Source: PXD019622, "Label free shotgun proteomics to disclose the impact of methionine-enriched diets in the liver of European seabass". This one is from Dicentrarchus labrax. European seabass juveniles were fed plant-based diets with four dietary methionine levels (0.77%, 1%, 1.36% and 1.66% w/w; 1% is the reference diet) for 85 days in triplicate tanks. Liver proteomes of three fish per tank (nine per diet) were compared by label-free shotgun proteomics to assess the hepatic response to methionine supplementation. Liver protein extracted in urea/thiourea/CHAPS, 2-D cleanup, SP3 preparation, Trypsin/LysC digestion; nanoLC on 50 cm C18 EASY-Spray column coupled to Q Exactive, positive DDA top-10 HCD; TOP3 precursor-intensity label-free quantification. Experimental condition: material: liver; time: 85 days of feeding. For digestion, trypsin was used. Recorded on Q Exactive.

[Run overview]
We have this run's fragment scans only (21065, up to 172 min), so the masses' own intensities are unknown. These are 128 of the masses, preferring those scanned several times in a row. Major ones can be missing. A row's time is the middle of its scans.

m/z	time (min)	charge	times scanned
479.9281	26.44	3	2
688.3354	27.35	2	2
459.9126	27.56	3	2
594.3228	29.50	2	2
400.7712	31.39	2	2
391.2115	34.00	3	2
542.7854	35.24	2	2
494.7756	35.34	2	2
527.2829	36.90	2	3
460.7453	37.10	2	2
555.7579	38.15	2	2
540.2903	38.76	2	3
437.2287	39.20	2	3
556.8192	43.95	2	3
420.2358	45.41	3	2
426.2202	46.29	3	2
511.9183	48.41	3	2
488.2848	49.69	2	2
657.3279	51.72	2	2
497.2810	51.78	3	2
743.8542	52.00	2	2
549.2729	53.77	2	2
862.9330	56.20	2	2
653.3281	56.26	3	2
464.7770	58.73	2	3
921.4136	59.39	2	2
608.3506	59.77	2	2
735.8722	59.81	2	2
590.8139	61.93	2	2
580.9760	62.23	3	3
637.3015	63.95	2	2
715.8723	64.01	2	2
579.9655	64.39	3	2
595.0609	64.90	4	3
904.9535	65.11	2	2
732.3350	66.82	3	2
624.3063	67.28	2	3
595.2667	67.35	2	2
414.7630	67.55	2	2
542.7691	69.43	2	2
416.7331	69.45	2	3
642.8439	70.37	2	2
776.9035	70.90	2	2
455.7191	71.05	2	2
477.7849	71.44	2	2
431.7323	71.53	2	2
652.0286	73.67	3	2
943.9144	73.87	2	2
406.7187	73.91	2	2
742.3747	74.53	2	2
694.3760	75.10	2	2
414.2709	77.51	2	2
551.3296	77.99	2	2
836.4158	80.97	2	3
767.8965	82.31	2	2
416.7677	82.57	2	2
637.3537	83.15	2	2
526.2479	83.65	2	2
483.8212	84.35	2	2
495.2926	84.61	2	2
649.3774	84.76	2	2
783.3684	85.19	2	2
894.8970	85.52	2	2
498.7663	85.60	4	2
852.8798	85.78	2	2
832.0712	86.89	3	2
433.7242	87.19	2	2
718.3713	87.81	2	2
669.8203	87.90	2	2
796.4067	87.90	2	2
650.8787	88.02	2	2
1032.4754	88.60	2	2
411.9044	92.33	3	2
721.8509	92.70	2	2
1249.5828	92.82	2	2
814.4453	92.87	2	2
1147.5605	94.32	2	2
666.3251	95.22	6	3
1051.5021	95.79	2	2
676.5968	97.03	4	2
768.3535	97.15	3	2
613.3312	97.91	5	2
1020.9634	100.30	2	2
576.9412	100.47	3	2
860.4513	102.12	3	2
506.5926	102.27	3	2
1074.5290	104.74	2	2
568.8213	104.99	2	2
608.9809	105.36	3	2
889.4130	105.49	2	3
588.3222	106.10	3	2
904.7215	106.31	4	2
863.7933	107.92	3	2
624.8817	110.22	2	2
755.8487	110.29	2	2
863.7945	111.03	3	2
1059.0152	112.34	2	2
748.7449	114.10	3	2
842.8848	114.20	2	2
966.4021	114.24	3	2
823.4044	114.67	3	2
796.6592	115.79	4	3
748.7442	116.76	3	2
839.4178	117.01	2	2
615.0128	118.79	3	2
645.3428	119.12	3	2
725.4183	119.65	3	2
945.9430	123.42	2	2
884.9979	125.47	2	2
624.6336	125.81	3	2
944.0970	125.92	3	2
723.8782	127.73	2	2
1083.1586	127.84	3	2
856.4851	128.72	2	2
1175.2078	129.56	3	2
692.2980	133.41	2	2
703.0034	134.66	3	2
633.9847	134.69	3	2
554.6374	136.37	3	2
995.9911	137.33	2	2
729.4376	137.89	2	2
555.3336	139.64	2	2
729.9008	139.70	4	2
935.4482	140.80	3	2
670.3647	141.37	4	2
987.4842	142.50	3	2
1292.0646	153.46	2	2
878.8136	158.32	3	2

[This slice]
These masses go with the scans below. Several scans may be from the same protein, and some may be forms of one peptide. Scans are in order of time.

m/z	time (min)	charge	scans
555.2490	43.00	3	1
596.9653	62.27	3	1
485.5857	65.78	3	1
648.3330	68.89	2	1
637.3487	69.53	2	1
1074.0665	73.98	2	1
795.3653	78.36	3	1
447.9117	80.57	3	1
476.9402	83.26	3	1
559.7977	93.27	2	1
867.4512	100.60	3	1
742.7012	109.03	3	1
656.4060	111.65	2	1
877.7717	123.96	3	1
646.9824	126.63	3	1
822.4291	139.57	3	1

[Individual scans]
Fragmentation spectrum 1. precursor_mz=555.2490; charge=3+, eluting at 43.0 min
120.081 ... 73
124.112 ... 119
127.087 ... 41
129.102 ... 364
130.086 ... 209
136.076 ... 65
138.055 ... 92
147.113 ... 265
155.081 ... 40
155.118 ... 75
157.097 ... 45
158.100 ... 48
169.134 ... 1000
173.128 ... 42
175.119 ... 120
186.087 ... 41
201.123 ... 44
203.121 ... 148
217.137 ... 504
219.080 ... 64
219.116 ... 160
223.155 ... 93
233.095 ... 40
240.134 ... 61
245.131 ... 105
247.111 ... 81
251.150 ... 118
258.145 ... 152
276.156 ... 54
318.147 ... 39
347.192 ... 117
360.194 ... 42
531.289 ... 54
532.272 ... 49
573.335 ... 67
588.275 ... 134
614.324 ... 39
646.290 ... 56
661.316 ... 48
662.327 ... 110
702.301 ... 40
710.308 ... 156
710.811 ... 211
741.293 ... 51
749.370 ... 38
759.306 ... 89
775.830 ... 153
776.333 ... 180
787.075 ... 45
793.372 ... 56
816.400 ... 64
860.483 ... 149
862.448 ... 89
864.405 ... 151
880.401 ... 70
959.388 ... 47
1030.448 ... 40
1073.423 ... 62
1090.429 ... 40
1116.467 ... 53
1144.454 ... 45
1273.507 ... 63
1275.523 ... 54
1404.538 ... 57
Assignments: 129.102 -> y1-H2O; 130.086 -> y1-NH3; 147.113 -> y1; 217.137 -> a2; 245.131 -> b2; 258.145 -> y2-H2O; 276.156 -> y2; 347.192 -> y3; 532.272 -> y5; 588.275 -> y10++; 661.316 -> y6; 710.308 -> y12++; 710.811 -> y12++ 13C; 775.830 -> y13++; 776.333 -> y13++ 13C
Proposed peptides:
- LMEDGRWDEANAEK	0.99

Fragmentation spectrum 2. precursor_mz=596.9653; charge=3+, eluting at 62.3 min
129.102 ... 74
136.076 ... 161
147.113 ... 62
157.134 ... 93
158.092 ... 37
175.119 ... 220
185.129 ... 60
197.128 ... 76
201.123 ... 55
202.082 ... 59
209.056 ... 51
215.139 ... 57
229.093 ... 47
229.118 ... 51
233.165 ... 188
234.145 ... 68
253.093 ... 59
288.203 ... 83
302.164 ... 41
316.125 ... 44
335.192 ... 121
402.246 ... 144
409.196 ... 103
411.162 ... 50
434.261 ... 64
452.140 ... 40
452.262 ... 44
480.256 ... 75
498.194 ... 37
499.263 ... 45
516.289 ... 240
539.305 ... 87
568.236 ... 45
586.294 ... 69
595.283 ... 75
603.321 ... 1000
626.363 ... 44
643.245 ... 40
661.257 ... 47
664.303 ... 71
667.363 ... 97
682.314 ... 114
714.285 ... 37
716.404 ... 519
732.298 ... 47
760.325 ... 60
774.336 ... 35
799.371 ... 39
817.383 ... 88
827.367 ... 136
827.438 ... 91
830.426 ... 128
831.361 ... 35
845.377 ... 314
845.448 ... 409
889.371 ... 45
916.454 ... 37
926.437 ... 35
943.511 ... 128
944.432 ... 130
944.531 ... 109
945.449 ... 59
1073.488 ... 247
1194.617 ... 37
Assignments: 136.076 -> Imm-Y; 157.134 -> a2; 158.092 -> y1-NH3; 175.119 -> y1; 185.129 -> b2; 201.123 -> internal IS; 202.082 -> internal SN; 229.093 -> internal NN; 229.118 -> internal VE; 253.093 -> internal HD; 288.203 -> y2; 302.164 -> y5++; 316.125 -> internal SNN; 402.246 -> y3; 411.162 -> internal SAHD; 452.262 -> a5; 480.256 -> b5; 499.263 -> y4-NH3; 516.289 -> y4; 586.294 -> y5-NH3; 595.283 -> b6; 603.321 -> y5; 664.303 -> b7-H2O; 682.314 -> b7; 716.404 -> y6; 799.371 -> b15-NH3++; 817.383 -> a8; 827.367 -> b8-H2O; 827.438 -> y7-H2O; 845.377 -> b8; 845.448 -> y7; 926.437 -> b9-H2O; 1073.488 -> b10; 1194.617 -> y10
Proposed peptides:
- LASAHDSYVEISNNLR	0.99

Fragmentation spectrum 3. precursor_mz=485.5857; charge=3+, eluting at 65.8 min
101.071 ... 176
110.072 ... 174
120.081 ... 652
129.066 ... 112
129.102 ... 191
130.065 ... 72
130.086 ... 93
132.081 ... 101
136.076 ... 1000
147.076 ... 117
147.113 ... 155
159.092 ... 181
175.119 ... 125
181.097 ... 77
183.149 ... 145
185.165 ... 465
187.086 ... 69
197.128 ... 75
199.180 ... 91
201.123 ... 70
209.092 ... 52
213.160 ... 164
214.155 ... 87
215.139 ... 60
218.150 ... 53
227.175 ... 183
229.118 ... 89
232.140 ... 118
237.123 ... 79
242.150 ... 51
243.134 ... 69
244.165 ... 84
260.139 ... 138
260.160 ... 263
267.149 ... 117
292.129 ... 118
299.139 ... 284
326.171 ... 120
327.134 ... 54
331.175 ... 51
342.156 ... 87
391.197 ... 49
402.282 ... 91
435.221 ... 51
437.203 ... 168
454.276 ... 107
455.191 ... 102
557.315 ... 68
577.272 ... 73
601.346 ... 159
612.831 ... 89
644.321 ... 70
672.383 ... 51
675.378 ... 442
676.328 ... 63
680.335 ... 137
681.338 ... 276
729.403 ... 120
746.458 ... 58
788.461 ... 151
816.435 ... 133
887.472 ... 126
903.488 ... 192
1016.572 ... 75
Assignments: 101.071 -> Imm-Q; 110.072 -> Imm-H; 120.081 -> Imm-F; 129.102 -> y1-H2O; 130.086 -> y1-NH3; 136.076 -> Imm-Y; 147.113 -> y1; 299.139 -> a2; 327.134 -> b2; 342.156 -> internal FGH; 454.276 -> y4; 455.191 -> b3; 601.346 -> y5; 672.383 -> y6; 729.403 -> y7; 816.435 -> y8; 887.472 -> y9
Proposed peptides:
- YYQLASGAFGHIK	0.99

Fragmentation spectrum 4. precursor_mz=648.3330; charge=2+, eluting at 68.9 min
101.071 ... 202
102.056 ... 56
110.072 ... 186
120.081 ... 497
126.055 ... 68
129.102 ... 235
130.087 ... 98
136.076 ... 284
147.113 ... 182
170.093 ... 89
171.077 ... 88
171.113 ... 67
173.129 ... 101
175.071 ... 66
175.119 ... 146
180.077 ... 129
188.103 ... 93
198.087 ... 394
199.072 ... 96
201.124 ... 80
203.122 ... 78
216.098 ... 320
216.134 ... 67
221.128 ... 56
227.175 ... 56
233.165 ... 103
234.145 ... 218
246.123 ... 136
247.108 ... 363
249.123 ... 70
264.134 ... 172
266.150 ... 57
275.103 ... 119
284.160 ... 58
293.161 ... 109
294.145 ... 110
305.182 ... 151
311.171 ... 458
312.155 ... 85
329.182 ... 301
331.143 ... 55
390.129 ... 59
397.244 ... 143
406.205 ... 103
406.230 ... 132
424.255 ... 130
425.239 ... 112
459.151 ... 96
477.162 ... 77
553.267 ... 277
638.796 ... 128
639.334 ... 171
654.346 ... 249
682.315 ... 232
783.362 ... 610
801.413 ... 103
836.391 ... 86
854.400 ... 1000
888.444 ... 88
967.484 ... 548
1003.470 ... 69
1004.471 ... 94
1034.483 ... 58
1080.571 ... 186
Assignments: 101.071 -> a1; 102.056 -> Imm-E; 120.081 -> Imm-F; 173.129 -> internal SI-CO; 175.071 -> internal SS; 175.119 -> y1; 188.103 -> a2; 198.087 -> b2-H2O; 199.072 -> b2-NH3; 201.124 -> internal SI; 216.098 -> b2; 227.175 -> internal II; 311.171 -> b3-H2O; 312.155 -> b3-NH3; 329.182 -> b3; 406.205 -> y4; 424.255 -> b4-H2O; 425.239 -> b4-NH3; 553.267 -> y5; 639.334 -> p-H2O++; 682.315 -> y6; 783.362 -> y7; 836.391 -> y8-H2O; 854.400 -> y8; 967.484 -> y9; 1080.571 -> y10
Proposed peptides:
- QSIIATEFGSSR	0.99

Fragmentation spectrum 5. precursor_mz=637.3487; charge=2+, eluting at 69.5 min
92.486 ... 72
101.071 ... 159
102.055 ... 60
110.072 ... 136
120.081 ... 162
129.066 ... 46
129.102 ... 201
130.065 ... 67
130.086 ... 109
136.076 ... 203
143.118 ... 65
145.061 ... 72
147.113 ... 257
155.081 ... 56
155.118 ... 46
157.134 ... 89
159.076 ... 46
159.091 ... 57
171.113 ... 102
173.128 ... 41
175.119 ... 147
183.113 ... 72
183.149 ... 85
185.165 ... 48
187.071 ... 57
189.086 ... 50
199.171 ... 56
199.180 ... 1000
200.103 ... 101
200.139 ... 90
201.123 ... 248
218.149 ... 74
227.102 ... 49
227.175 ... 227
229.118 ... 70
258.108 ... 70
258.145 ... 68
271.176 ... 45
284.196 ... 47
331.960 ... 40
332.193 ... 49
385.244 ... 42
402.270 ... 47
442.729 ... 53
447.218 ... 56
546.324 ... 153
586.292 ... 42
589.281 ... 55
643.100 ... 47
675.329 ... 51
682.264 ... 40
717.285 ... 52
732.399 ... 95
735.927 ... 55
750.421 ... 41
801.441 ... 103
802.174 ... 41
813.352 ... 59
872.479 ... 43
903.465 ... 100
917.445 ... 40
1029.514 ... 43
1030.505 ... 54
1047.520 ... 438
Assignments: no assignments
Proposed peptides: unassigned

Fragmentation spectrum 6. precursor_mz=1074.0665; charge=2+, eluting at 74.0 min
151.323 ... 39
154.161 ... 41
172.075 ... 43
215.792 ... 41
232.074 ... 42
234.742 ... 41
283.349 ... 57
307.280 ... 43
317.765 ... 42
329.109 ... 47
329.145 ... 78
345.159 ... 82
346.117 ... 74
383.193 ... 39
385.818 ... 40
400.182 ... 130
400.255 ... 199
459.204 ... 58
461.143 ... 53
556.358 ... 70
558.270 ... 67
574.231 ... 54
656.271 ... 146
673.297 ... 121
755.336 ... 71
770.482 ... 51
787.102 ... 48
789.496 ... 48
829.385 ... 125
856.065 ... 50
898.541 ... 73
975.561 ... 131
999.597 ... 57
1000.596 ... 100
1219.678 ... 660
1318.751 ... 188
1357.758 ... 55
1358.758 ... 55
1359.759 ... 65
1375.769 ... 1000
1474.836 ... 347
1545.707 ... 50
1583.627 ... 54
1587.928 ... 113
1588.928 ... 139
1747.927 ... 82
Assignments: 232.074 -> internal AC[Carbamidomethyl]; 329.145 -> b3; 345.159 -> internal AC[Carbamidomethyl]L; 346.117 -> internal NAC[Carbamidomethyl]; 400.182 -> b4; 400.255 -> y4; 459.204 -> internal NAC[Carbamidomethyl]L; 461.143 -> internal DNAC[Carbamidomethyl]; 556.358 -> y5; 656.271 -> b6-NH3; 673.297 -> b6; 755.336 -> b7-NH3; 770.482 -> y7; 829.385 -> b8; 898.541 -> y8; 999.597 -> y9; 1219.678 -> y11; 1318.751 -> y12; 1357.758 -> y13-H2O; 1358.758 -> y13-H2O 13C; 1359.759 -> y13-H2O 13C2; 1375.769 -> y13; 1474.836 -> y14; 1587.928 -> y15; 1588.928 -> y15 13C
Proposed peptides:
- VDNAC[Carbamidomethyl]LVGVGYTQTLRPGVK	0.99

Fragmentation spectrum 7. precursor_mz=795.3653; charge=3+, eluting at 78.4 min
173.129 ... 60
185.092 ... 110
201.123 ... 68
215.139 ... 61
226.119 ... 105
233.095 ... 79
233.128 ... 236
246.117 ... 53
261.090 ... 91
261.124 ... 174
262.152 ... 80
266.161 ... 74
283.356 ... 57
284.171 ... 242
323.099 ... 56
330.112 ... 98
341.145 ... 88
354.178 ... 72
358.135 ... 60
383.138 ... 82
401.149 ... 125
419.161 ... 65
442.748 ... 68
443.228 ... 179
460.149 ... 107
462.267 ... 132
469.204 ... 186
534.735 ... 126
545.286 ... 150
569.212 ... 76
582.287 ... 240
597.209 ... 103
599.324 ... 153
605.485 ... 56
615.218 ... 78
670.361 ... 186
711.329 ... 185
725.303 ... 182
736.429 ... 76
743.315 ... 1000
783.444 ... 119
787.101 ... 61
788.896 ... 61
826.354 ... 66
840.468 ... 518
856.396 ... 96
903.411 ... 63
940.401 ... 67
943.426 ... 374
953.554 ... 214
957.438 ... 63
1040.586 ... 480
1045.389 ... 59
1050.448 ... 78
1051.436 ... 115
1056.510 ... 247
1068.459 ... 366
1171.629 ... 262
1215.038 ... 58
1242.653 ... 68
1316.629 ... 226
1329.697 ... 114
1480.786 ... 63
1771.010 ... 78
Assignments: 173.129 -> internal LS-CO; 185.092 -> a2; 201.123 -> internal LS; 226.119 -> internal PQ; 233.128 -> internal PY-CO; 261.124 -> internal PY; 266.161 -> y2-H2O; 284.171 -> y2; 341.145 -> b3; 354.178 -> internal PQQ; 358.135 -> internal DNQ; 460.149 -> internal PC[Carbamidomethyl]SD; 469.204 -> b4; 582.287 -> b5; 597.209 -> internal PC[Carbamidomethyl]SDH; 711.329 -> b6; 725.303 -> y6-H2O; 743.315 -> y6; 826.354 -> b7; 856.396 -> y7; 940.401 -> b8; 943.426 -> y8; 1050.448 -> b9-H2O; 1051.436 -> b9-NH3; 1056.510 -> y9; 1068.459 -> b9; 1316.629 -> y11
Proposed peptides:
- DPQQIEDNQPYLSIPC[Carbamidomethyl]SDHK	0.90
- PDQQIEDNQPYLSIPC[Carbamidomethyl]SDHK	0.05
These differ by one swap of neighbours.

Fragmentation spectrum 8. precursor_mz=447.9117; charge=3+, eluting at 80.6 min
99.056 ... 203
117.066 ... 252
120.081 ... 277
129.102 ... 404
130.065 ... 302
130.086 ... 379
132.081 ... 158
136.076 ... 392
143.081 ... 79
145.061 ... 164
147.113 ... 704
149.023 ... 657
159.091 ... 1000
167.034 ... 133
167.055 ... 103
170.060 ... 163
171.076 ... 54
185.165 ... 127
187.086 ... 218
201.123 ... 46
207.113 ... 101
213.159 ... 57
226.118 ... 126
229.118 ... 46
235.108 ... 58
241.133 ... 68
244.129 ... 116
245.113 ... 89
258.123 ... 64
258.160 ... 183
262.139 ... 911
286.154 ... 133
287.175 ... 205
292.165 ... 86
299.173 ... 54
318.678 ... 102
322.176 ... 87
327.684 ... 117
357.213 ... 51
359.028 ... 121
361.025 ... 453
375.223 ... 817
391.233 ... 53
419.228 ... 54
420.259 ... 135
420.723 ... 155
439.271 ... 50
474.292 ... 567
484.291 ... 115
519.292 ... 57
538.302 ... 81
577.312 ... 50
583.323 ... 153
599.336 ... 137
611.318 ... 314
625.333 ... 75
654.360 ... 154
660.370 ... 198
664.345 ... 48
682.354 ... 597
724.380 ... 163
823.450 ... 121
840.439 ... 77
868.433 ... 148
Assignments: no assignments
Proposed peptides: no peptide assigned

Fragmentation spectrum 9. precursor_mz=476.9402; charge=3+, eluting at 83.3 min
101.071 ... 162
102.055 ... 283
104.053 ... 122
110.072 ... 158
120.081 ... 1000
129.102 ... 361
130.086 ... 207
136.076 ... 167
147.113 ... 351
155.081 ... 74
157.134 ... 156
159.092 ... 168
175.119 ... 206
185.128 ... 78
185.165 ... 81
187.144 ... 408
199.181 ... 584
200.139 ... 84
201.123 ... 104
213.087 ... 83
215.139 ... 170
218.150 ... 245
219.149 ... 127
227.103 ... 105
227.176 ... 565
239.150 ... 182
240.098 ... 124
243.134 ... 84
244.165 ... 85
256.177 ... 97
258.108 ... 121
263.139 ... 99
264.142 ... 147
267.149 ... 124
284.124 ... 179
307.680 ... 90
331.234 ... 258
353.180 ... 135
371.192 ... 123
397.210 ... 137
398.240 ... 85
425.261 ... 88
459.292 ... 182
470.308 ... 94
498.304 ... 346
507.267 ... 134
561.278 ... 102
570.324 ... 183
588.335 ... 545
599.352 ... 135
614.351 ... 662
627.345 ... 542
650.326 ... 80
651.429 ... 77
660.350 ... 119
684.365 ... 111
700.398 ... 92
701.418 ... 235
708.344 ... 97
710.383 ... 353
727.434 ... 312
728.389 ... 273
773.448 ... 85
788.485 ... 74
Assignments: 101.071 -> Imm-Q; 102.055 -> Imm-E; 120.081 -> b2-NH3++; 129.102 -> y1-H2O; 130.086 -> y1-NH3; 147.113 -> y1; 200.139 -> y2-H2O; 201.123 -> y2-NH3; 218.150 -> y2; 239.150 -> b2-NH3; 256.177 -> b2; 331.234 -> y3; 353.180 -> internal LEQ-H2O; 371.192 -> internal LEQ; 459.292 -> y4; 470.308 -> a4; 498.304 -> b4; 570.324 -> y5-H2O; 588.335 -> y5; 599.352 -> a5; 627.345 -> b5; 700.398 -> a6; 701.418 -> y6; 710.383 -> b6-H2O; 728.389 -> b6
Proposed peptides:
- VRLEETLEQLAK	0.99

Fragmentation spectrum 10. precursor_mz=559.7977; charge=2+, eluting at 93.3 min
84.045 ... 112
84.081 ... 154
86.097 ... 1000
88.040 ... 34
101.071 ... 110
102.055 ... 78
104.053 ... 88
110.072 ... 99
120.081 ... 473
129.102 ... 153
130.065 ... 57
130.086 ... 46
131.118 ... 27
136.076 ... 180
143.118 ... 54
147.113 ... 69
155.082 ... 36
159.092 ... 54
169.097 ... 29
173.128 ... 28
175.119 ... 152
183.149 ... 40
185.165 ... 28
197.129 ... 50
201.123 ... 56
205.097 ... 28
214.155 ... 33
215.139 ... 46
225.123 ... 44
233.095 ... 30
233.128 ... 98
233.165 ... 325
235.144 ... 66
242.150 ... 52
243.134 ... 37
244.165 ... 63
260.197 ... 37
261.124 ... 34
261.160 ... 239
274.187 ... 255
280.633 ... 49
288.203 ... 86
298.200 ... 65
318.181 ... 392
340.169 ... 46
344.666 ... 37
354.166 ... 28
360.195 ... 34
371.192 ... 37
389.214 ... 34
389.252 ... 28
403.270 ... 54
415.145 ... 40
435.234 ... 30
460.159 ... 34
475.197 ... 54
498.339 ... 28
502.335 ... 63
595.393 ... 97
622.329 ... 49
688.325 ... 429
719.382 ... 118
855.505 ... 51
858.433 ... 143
Assignments: 86.097 -> Imm-L/I; 88.040 -> Imm-D; 120.081 -> Imm-F; 175.119 -> y1; 205.097 -> internal FG; 233.165 -> a2; 261.160 -> b2; 274.187 -> y2; 318.181 -> b3; 344.666 -> y6++; 389.214 -> y3; 415.145 -> internal PSDD; 688.325 -> y6; 858.433 -> y8
Proposed peptides:
- LFGLPSDDVR	0.98

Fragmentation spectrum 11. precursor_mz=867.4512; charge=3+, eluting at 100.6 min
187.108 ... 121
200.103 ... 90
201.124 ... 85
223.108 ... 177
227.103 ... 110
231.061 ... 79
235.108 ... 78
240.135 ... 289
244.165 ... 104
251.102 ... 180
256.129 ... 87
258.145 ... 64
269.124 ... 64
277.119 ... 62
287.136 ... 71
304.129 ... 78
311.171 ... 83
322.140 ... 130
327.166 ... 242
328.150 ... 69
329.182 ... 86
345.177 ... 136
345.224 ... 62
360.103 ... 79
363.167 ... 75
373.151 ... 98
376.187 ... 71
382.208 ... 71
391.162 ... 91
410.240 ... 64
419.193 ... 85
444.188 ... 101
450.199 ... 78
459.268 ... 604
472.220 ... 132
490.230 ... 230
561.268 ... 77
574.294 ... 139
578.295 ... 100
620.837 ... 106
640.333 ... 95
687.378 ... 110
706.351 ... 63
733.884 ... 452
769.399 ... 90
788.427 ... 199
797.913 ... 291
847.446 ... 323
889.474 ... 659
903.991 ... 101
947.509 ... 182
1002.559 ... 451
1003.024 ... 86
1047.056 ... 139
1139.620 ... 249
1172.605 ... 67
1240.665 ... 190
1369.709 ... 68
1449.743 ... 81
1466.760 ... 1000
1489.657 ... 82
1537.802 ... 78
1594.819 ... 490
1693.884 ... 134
Assignments: 187.108 -> internal SV; 200.103 -> internal AQ; 201.124 -> internal SL; 223.108 -> internal SY-CO; 227.103 -> internal PE; 235.108 -> internal YA; 240.135 -> b3-H2O; 251.102 -> internal SY; 258.145 -> b3; 269.124 -> internal AQS-H2O; 287.136 -> internal AQS; 304.129 -> internal SYA-H2O; 311.171 -> internal QSL-H2O; 322.140 -> internal SYA; 327.166 -> b4-H2O; 328.150 -> internal PET; 329.182 -> internal QSL; 345.177 -> b4; 345.224 -> y3; 363.167 -> internal YAQ; 450.199 -> internal SYAQ; 459.268 -> y4; 490.230 -> b5-H2O; 561.268 -> b6-H2O; 574.294 -> y5; 578.295 -> internal PETHL; 620.837 -> y11++; 687.378 -> y6; 733.884 -> y13++; 769.399 -> y14++; 788.427 -> y7; 797.913 -> y15++; 847.446 -> y16++; 889.474 -> y8; 903.991 -> y17++; 947.509 -> y18++; 1002.559 -> y9; 1003.024 -> y19-NH3++; 1047.056 -> y20++; 1139.620 -> y10; 1240.665 -> y11; 1369.709 -> y12; 1449.743 -> y13-NH3; 1466.760 -> y13; 1537.802 -> y14; 1594.819 -> y15; 1693.884 -> y16
Proposed peptides:
- ASVSYAQSLVGAPETHLTTLDNGLR	0.99

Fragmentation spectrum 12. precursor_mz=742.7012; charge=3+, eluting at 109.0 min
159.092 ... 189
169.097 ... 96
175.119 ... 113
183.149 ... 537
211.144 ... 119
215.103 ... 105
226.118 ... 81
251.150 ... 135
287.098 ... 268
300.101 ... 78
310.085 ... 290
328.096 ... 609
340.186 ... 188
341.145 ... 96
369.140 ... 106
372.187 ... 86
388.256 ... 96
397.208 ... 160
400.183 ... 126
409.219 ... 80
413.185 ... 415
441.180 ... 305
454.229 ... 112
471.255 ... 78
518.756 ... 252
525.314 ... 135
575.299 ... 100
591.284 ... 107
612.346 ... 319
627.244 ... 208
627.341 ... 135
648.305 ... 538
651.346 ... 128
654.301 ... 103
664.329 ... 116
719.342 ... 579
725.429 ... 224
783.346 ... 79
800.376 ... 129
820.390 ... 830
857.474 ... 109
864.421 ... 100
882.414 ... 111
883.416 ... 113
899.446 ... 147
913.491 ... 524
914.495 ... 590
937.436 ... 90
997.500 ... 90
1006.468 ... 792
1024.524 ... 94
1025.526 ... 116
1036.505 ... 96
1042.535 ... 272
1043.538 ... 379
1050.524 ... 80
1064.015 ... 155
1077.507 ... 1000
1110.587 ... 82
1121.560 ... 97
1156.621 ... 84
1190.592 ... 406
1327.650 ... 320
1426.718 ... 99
Assignments: 159.092 -> Imm-W; 175.119 -> y1; 215.103 -> b2; 251.150 -> internal HL; 287.098 -> internal N[Deamidated]GN; 369.140 -> b4-NH3; 400.183 -> internal N[Deamidated]GNL; 409.219 -> internal TAVH; 518.756 -> b10++; 575.299 -> b11++; 591.284 -> y5; 648.305 -> y6; 664.329 -> y12++; 719.342 -> y7; 783.346 -> b8-NH3; 800.376 -> b8; 820.390 -> y8; 864.421 -> y16++; 882.414 -> b9-NH3; 883.416 -> b9-NH3 13C; 899.446 -> b9; 997.500 -> y19-H2O++; 1006.468 -> y9; 1036.505 -> b10; 1064.015 -> y20++; 1077.507 -> y10; 1190.592 -> y11; 1327.650 -> y12; 1426.718 -> y13
Proposed peptides:
- VN[Deamidated]GNLETAVHLAWTAGSNNTR	0.99

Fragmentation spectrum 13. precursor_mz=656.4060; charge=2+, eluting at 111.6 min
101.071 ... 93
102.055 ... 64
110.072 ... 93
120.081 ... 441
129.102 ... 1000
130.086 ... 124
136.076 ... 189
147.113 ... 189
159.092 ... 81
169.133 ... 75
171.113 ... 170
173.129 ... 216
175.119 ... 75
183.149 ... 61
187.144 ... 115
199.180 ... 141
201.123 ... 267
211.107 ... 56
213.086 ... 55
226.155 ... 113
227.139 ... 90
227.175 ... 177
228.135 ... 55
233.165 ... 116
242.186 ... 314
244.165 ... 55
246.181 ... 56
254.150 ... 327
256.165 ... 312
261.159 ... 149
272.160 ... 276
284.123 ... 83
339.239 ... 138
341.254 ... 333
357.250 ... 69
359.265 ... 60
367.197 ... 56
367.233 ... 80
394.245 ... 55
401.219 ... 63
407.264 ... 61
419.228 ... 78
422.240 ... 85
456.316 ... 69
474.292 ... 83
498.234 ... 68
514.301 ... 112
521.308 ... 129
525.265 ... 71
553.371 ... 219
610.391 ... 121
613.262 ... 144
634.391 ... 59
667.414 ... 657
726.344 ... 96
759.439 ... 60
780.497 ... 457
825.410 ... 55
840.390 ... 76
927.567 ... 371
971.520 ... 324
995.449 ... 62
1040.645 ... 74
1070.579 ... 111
Assignments: 120.081 -> Imm-F; 129.102 -> y1-H2O; 130.086 -> y1-NH3; 147.113 -> y1; 171.113 -> b2; 228.135 -> internal LGG; 244.165 -> a3; 246.181 -> y2; 254.150 -> b3-H2O; 272.160 -> b3; 341.254 -> y3-H2O; 359.265 -> y3; 367.233 -> b4-H2O; 407.264 -> internal PPLV; 419.228 -> internal GTIF; 456.316 -> y4; 514.301 -> b5-H2O; 553.371 -> y5; 610.391 -> y6; 667.414 -> y7; 759.439 -> b8; 780.497 -> y8; 927.567 -> y9; 1040.645 -> y10
Proposed peptides:
- IGTIFLGGPPLVK	0.99

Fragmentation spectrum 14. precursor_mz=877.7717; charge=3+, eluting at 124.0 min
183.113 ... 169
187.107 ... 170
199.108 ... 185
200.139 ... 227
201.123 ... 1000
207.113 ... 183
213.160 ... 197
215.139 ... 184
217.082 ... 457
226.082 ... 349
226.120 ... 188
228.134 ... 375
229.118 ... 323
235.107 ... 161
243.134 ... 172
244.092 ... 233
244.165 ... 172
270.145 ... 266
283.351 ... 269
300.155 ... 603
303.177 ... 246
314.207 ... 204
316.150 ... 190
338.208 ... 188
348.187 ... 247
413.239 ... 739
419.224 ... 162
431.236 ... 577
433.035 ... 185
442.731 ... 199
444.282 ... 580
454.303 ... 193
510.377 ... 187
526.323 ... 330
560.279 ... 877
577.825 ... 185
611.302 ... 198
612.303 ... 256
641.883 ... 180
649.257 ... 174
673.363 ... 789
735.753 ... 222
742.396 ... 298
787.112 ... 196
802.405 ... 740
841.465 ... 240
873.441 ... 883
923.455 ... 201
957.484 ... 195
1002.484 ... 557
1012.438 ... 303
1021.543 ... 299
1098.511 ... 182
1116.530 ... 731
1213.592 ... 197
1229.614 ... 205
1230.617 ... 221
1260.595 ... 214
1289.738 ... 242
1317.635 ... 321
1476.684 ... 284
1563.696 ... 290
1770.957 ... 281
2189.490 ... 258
Assignments: 183.113 -> internal LS-H2O; 200.139 -> internal VQ-CO; 201.123 -> internal LS; 215.139 -> internal EL-CO; 217.082 -> internal SE; 226.082 -> internal NE-H2O; 228.134 -> internal VQ; 229.118 -> internal VE; 243.134 -> internal EL; 244.092 -> internal NE; 300.155 -> b3; 303.177 -> y2; 314.207 -> internal LLS; 316.150 -> internal SEV; 413.239 -> b4; 431.236 -> y3; 526.323 -> b5; 560.279 -> y4; 673.363 -> y5; 742.396 -> b7; 802.405 -> y6; 841.465 -> b8; 873.441 -> y7; 1002.484 -> y8; 1098.511 -> y9-H2O; 1116.530 -> y9; 1229.614 -> y10; 1230.617 -> y10 13C; 1476.684 -> y12; 1563.696 -> y13
Proposed peptides:
- AVELLSEVVQSC[Carbamidomethyl]SLNEAEIEQQR	0.99

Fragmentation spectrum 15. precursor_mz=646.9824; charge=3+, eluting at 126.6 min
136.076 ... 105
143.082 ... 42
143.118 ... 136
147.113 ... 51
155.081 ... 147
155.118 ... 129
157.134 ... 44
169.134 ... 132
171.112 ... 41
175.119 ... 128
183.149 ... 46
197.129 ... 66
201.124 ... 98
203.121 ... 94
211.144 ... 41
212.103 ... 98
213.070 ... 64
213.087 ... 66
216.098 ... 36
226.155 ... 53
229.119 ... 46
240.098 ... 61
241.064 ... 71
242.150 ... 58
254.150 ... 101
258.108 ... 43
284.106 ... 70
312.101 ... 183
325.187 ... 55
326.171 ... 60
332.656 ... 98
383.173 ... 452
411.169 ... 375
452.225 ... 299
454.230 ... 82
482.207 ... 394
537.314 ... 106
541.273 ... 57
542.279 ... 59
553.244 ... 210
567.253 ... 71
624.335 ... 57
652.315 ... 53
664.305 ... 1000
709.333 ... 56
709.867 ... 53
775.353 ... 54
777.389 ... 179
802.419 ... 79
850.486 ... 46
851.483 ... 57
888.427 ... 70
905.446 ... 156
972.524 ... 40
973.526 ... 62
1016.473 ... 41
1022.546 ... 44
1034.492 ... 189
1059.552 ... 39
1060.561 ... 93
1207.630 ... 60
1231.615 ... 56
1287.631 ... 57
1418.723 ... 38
Assignments: 136.076 -> Imm-Y; 143.082 -> internal AA; 143.118 -> internal AV-CO; 155.081 -> internal GP; 169.134 -> internal PV-CO; 171.112 -> internal AV; 175.119 -> y1; 183.149 -> internal LP-CO; 197.129 -> internal PV; 201.124 -> internal VE-CO; 211.144 -> internal LP; 213.070 -> a2; 213.087 -> internal PD; 229.119 -> internal VE; 240.098 -> internal EQ-H2O; 241.064 -> b2; 242.150 -> internal QL; 254.150 -> internal VGP; 258.108 -> internal EQ; 284.106 -> a3; 312.101 -> b3; 325.187 -> internal AVGP; 326.171 -> internal PVE; 332.656 -> y5++; 383.173 -> a4; 411.169 -> b4; 452.225 -> y3; 454.230 -> internal PVEQ; 482.207 -> b5; 553.244 -> b6; 567.253 -> y4; 652.315 -> b7; 664.305 -> y5; 709.333 -> b8; 777.389 -> y6; 888.427 -> y7-NH3; 1034.492 -> b11; 1287.631 -> y11
Proposed peptides:
- C[Pyro-carbamidomethyl]PAVAAVGPVEQLPDYNR	0.75

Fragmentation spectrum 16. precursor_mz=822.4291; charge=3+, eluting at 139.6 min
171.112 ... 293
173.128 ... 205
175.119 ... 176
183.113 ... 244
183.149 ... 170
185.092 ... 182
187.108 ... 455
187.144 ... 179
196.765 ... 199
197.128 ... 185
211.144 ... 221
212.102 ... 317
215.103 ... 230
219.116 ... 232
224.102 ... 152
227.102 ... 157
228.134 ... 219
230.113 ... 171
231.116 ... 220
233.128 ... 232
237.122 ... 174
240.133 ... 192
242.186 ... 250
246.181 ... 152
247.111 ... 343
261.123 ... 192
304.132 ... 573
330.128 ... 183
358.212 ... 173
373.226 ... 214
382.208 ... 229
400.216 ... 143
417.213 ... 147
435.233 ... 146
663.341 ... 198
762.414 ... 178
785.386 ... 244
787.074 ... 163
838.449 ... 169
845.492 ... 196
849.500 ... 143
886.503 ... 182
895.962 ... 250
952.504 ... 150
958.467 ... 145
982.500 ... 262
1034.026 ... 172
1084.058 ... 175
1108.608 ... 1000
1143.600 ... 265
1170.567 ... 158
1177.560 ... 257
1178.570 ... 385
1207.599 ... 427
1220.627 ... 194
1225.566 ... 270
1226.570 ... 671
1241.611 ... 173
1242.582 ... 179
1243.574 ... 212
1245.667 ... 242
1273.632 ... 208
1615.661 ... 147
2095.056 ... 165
Assignments: 171.112 -> b2; 197.128 -> y3++; 246.181 -> y2; 382.208 -> b4-H2O; 400.216 -> b4; 785.386 -> y7; 1084.058 -> y19++; 1108.608 -> y10; 1245.667 -> y11
Proposed peptides:
- GLQTYLDSITQHPLLSSSMFVK	0.90

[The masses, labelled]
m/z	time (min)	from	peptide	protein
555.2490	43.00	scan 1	LMEDGRWDEANAEK	Oxysterol-binding protein (A0A8C4EDV9)
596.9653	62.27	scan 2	LASAHDSYVEISNNLR	pdcd6ip
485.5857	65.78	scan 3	YYQLASGAFGHIK	pdcd6ip
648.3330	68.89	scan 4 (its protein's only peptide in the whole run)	QSIIATEFGSSR	Inositol-1-monophosphatase (A0A8P4GET4) (rests on one peptide)
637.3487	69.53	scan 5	unlabelled	-
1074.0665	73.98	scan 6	VDNAC[Carbamidomethyl]LVGVGYTQTLRPGVK	vdac3
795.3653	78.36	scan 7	DPQQIEDNQPYLSIPC[Carbamidomethyl]SDHK	Serine-threonine kinase receptor-associated protein (A0A8C4NTU9)
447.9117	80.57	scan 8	unlabelled	-
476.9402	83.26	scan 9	VRLEETLEQLAK	Oxysterol-binding protein (A0A8C4EDV9)
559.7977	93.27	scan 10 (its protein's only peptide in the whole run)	LFGLPSDDVR	Phosphatidic acid phosphatase type 2/haloperoxidase domain-containing protein (A0A8P4G3Q8) (rests on one peptide)
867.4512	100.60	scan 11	ASVSYAQSLVGAPETHLTTLDNGLR	QCR1
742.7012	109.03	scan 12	VN[Deamidated]GNLETAVHLAWTAGSNNTR	vdac3
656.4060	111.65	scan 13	IGTIFLGGPPLVK	si:ch211-198n5.11
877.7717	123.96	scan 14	AVELLSEVVQSC[Carbamidomethyl]SLNEAEIEQQR	QCR1
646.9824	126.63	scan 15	C[Pyro-carbamidomethyl]PAVAAVGPVEQLPDYNR (uncertain)	QCR1, if the peptide is right
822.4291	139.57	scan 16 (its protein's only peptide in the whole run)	GLQTYLDSITQHPLLSSSMFVK	pxk (rests on one peptide)

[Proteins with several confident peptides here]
- Scans 1 and 9: 2 peptides of Oxysterol-binding protein (LOC127379171, A0A8C4EDV9). These scans cover residues 237-248 and 672-685 of its 761 residues.
- Scans 2 and 3: 2 peptides of Programmed cell death 6-interacting protein (pdcd6ip, A0A8P4KID1). These scans cover residues 151-163 and 660-675 of its 888 residues.
- Scans 6 and 12: 2 peptides of Non-selective voltage-gated ion channel VDAC3 (vdac3, A0A8C4EDF4). These scans cover residues 238-258 and 277-296 of its 323 residues.
- Scans 11 and 14: 2 peptides of Mitochondrial-processing peptidase subunit beta (QCR1, E6ZFV8). These scans cover residues 32-56 and 141-163 of its 478 residues. Scan 15 may belong here too.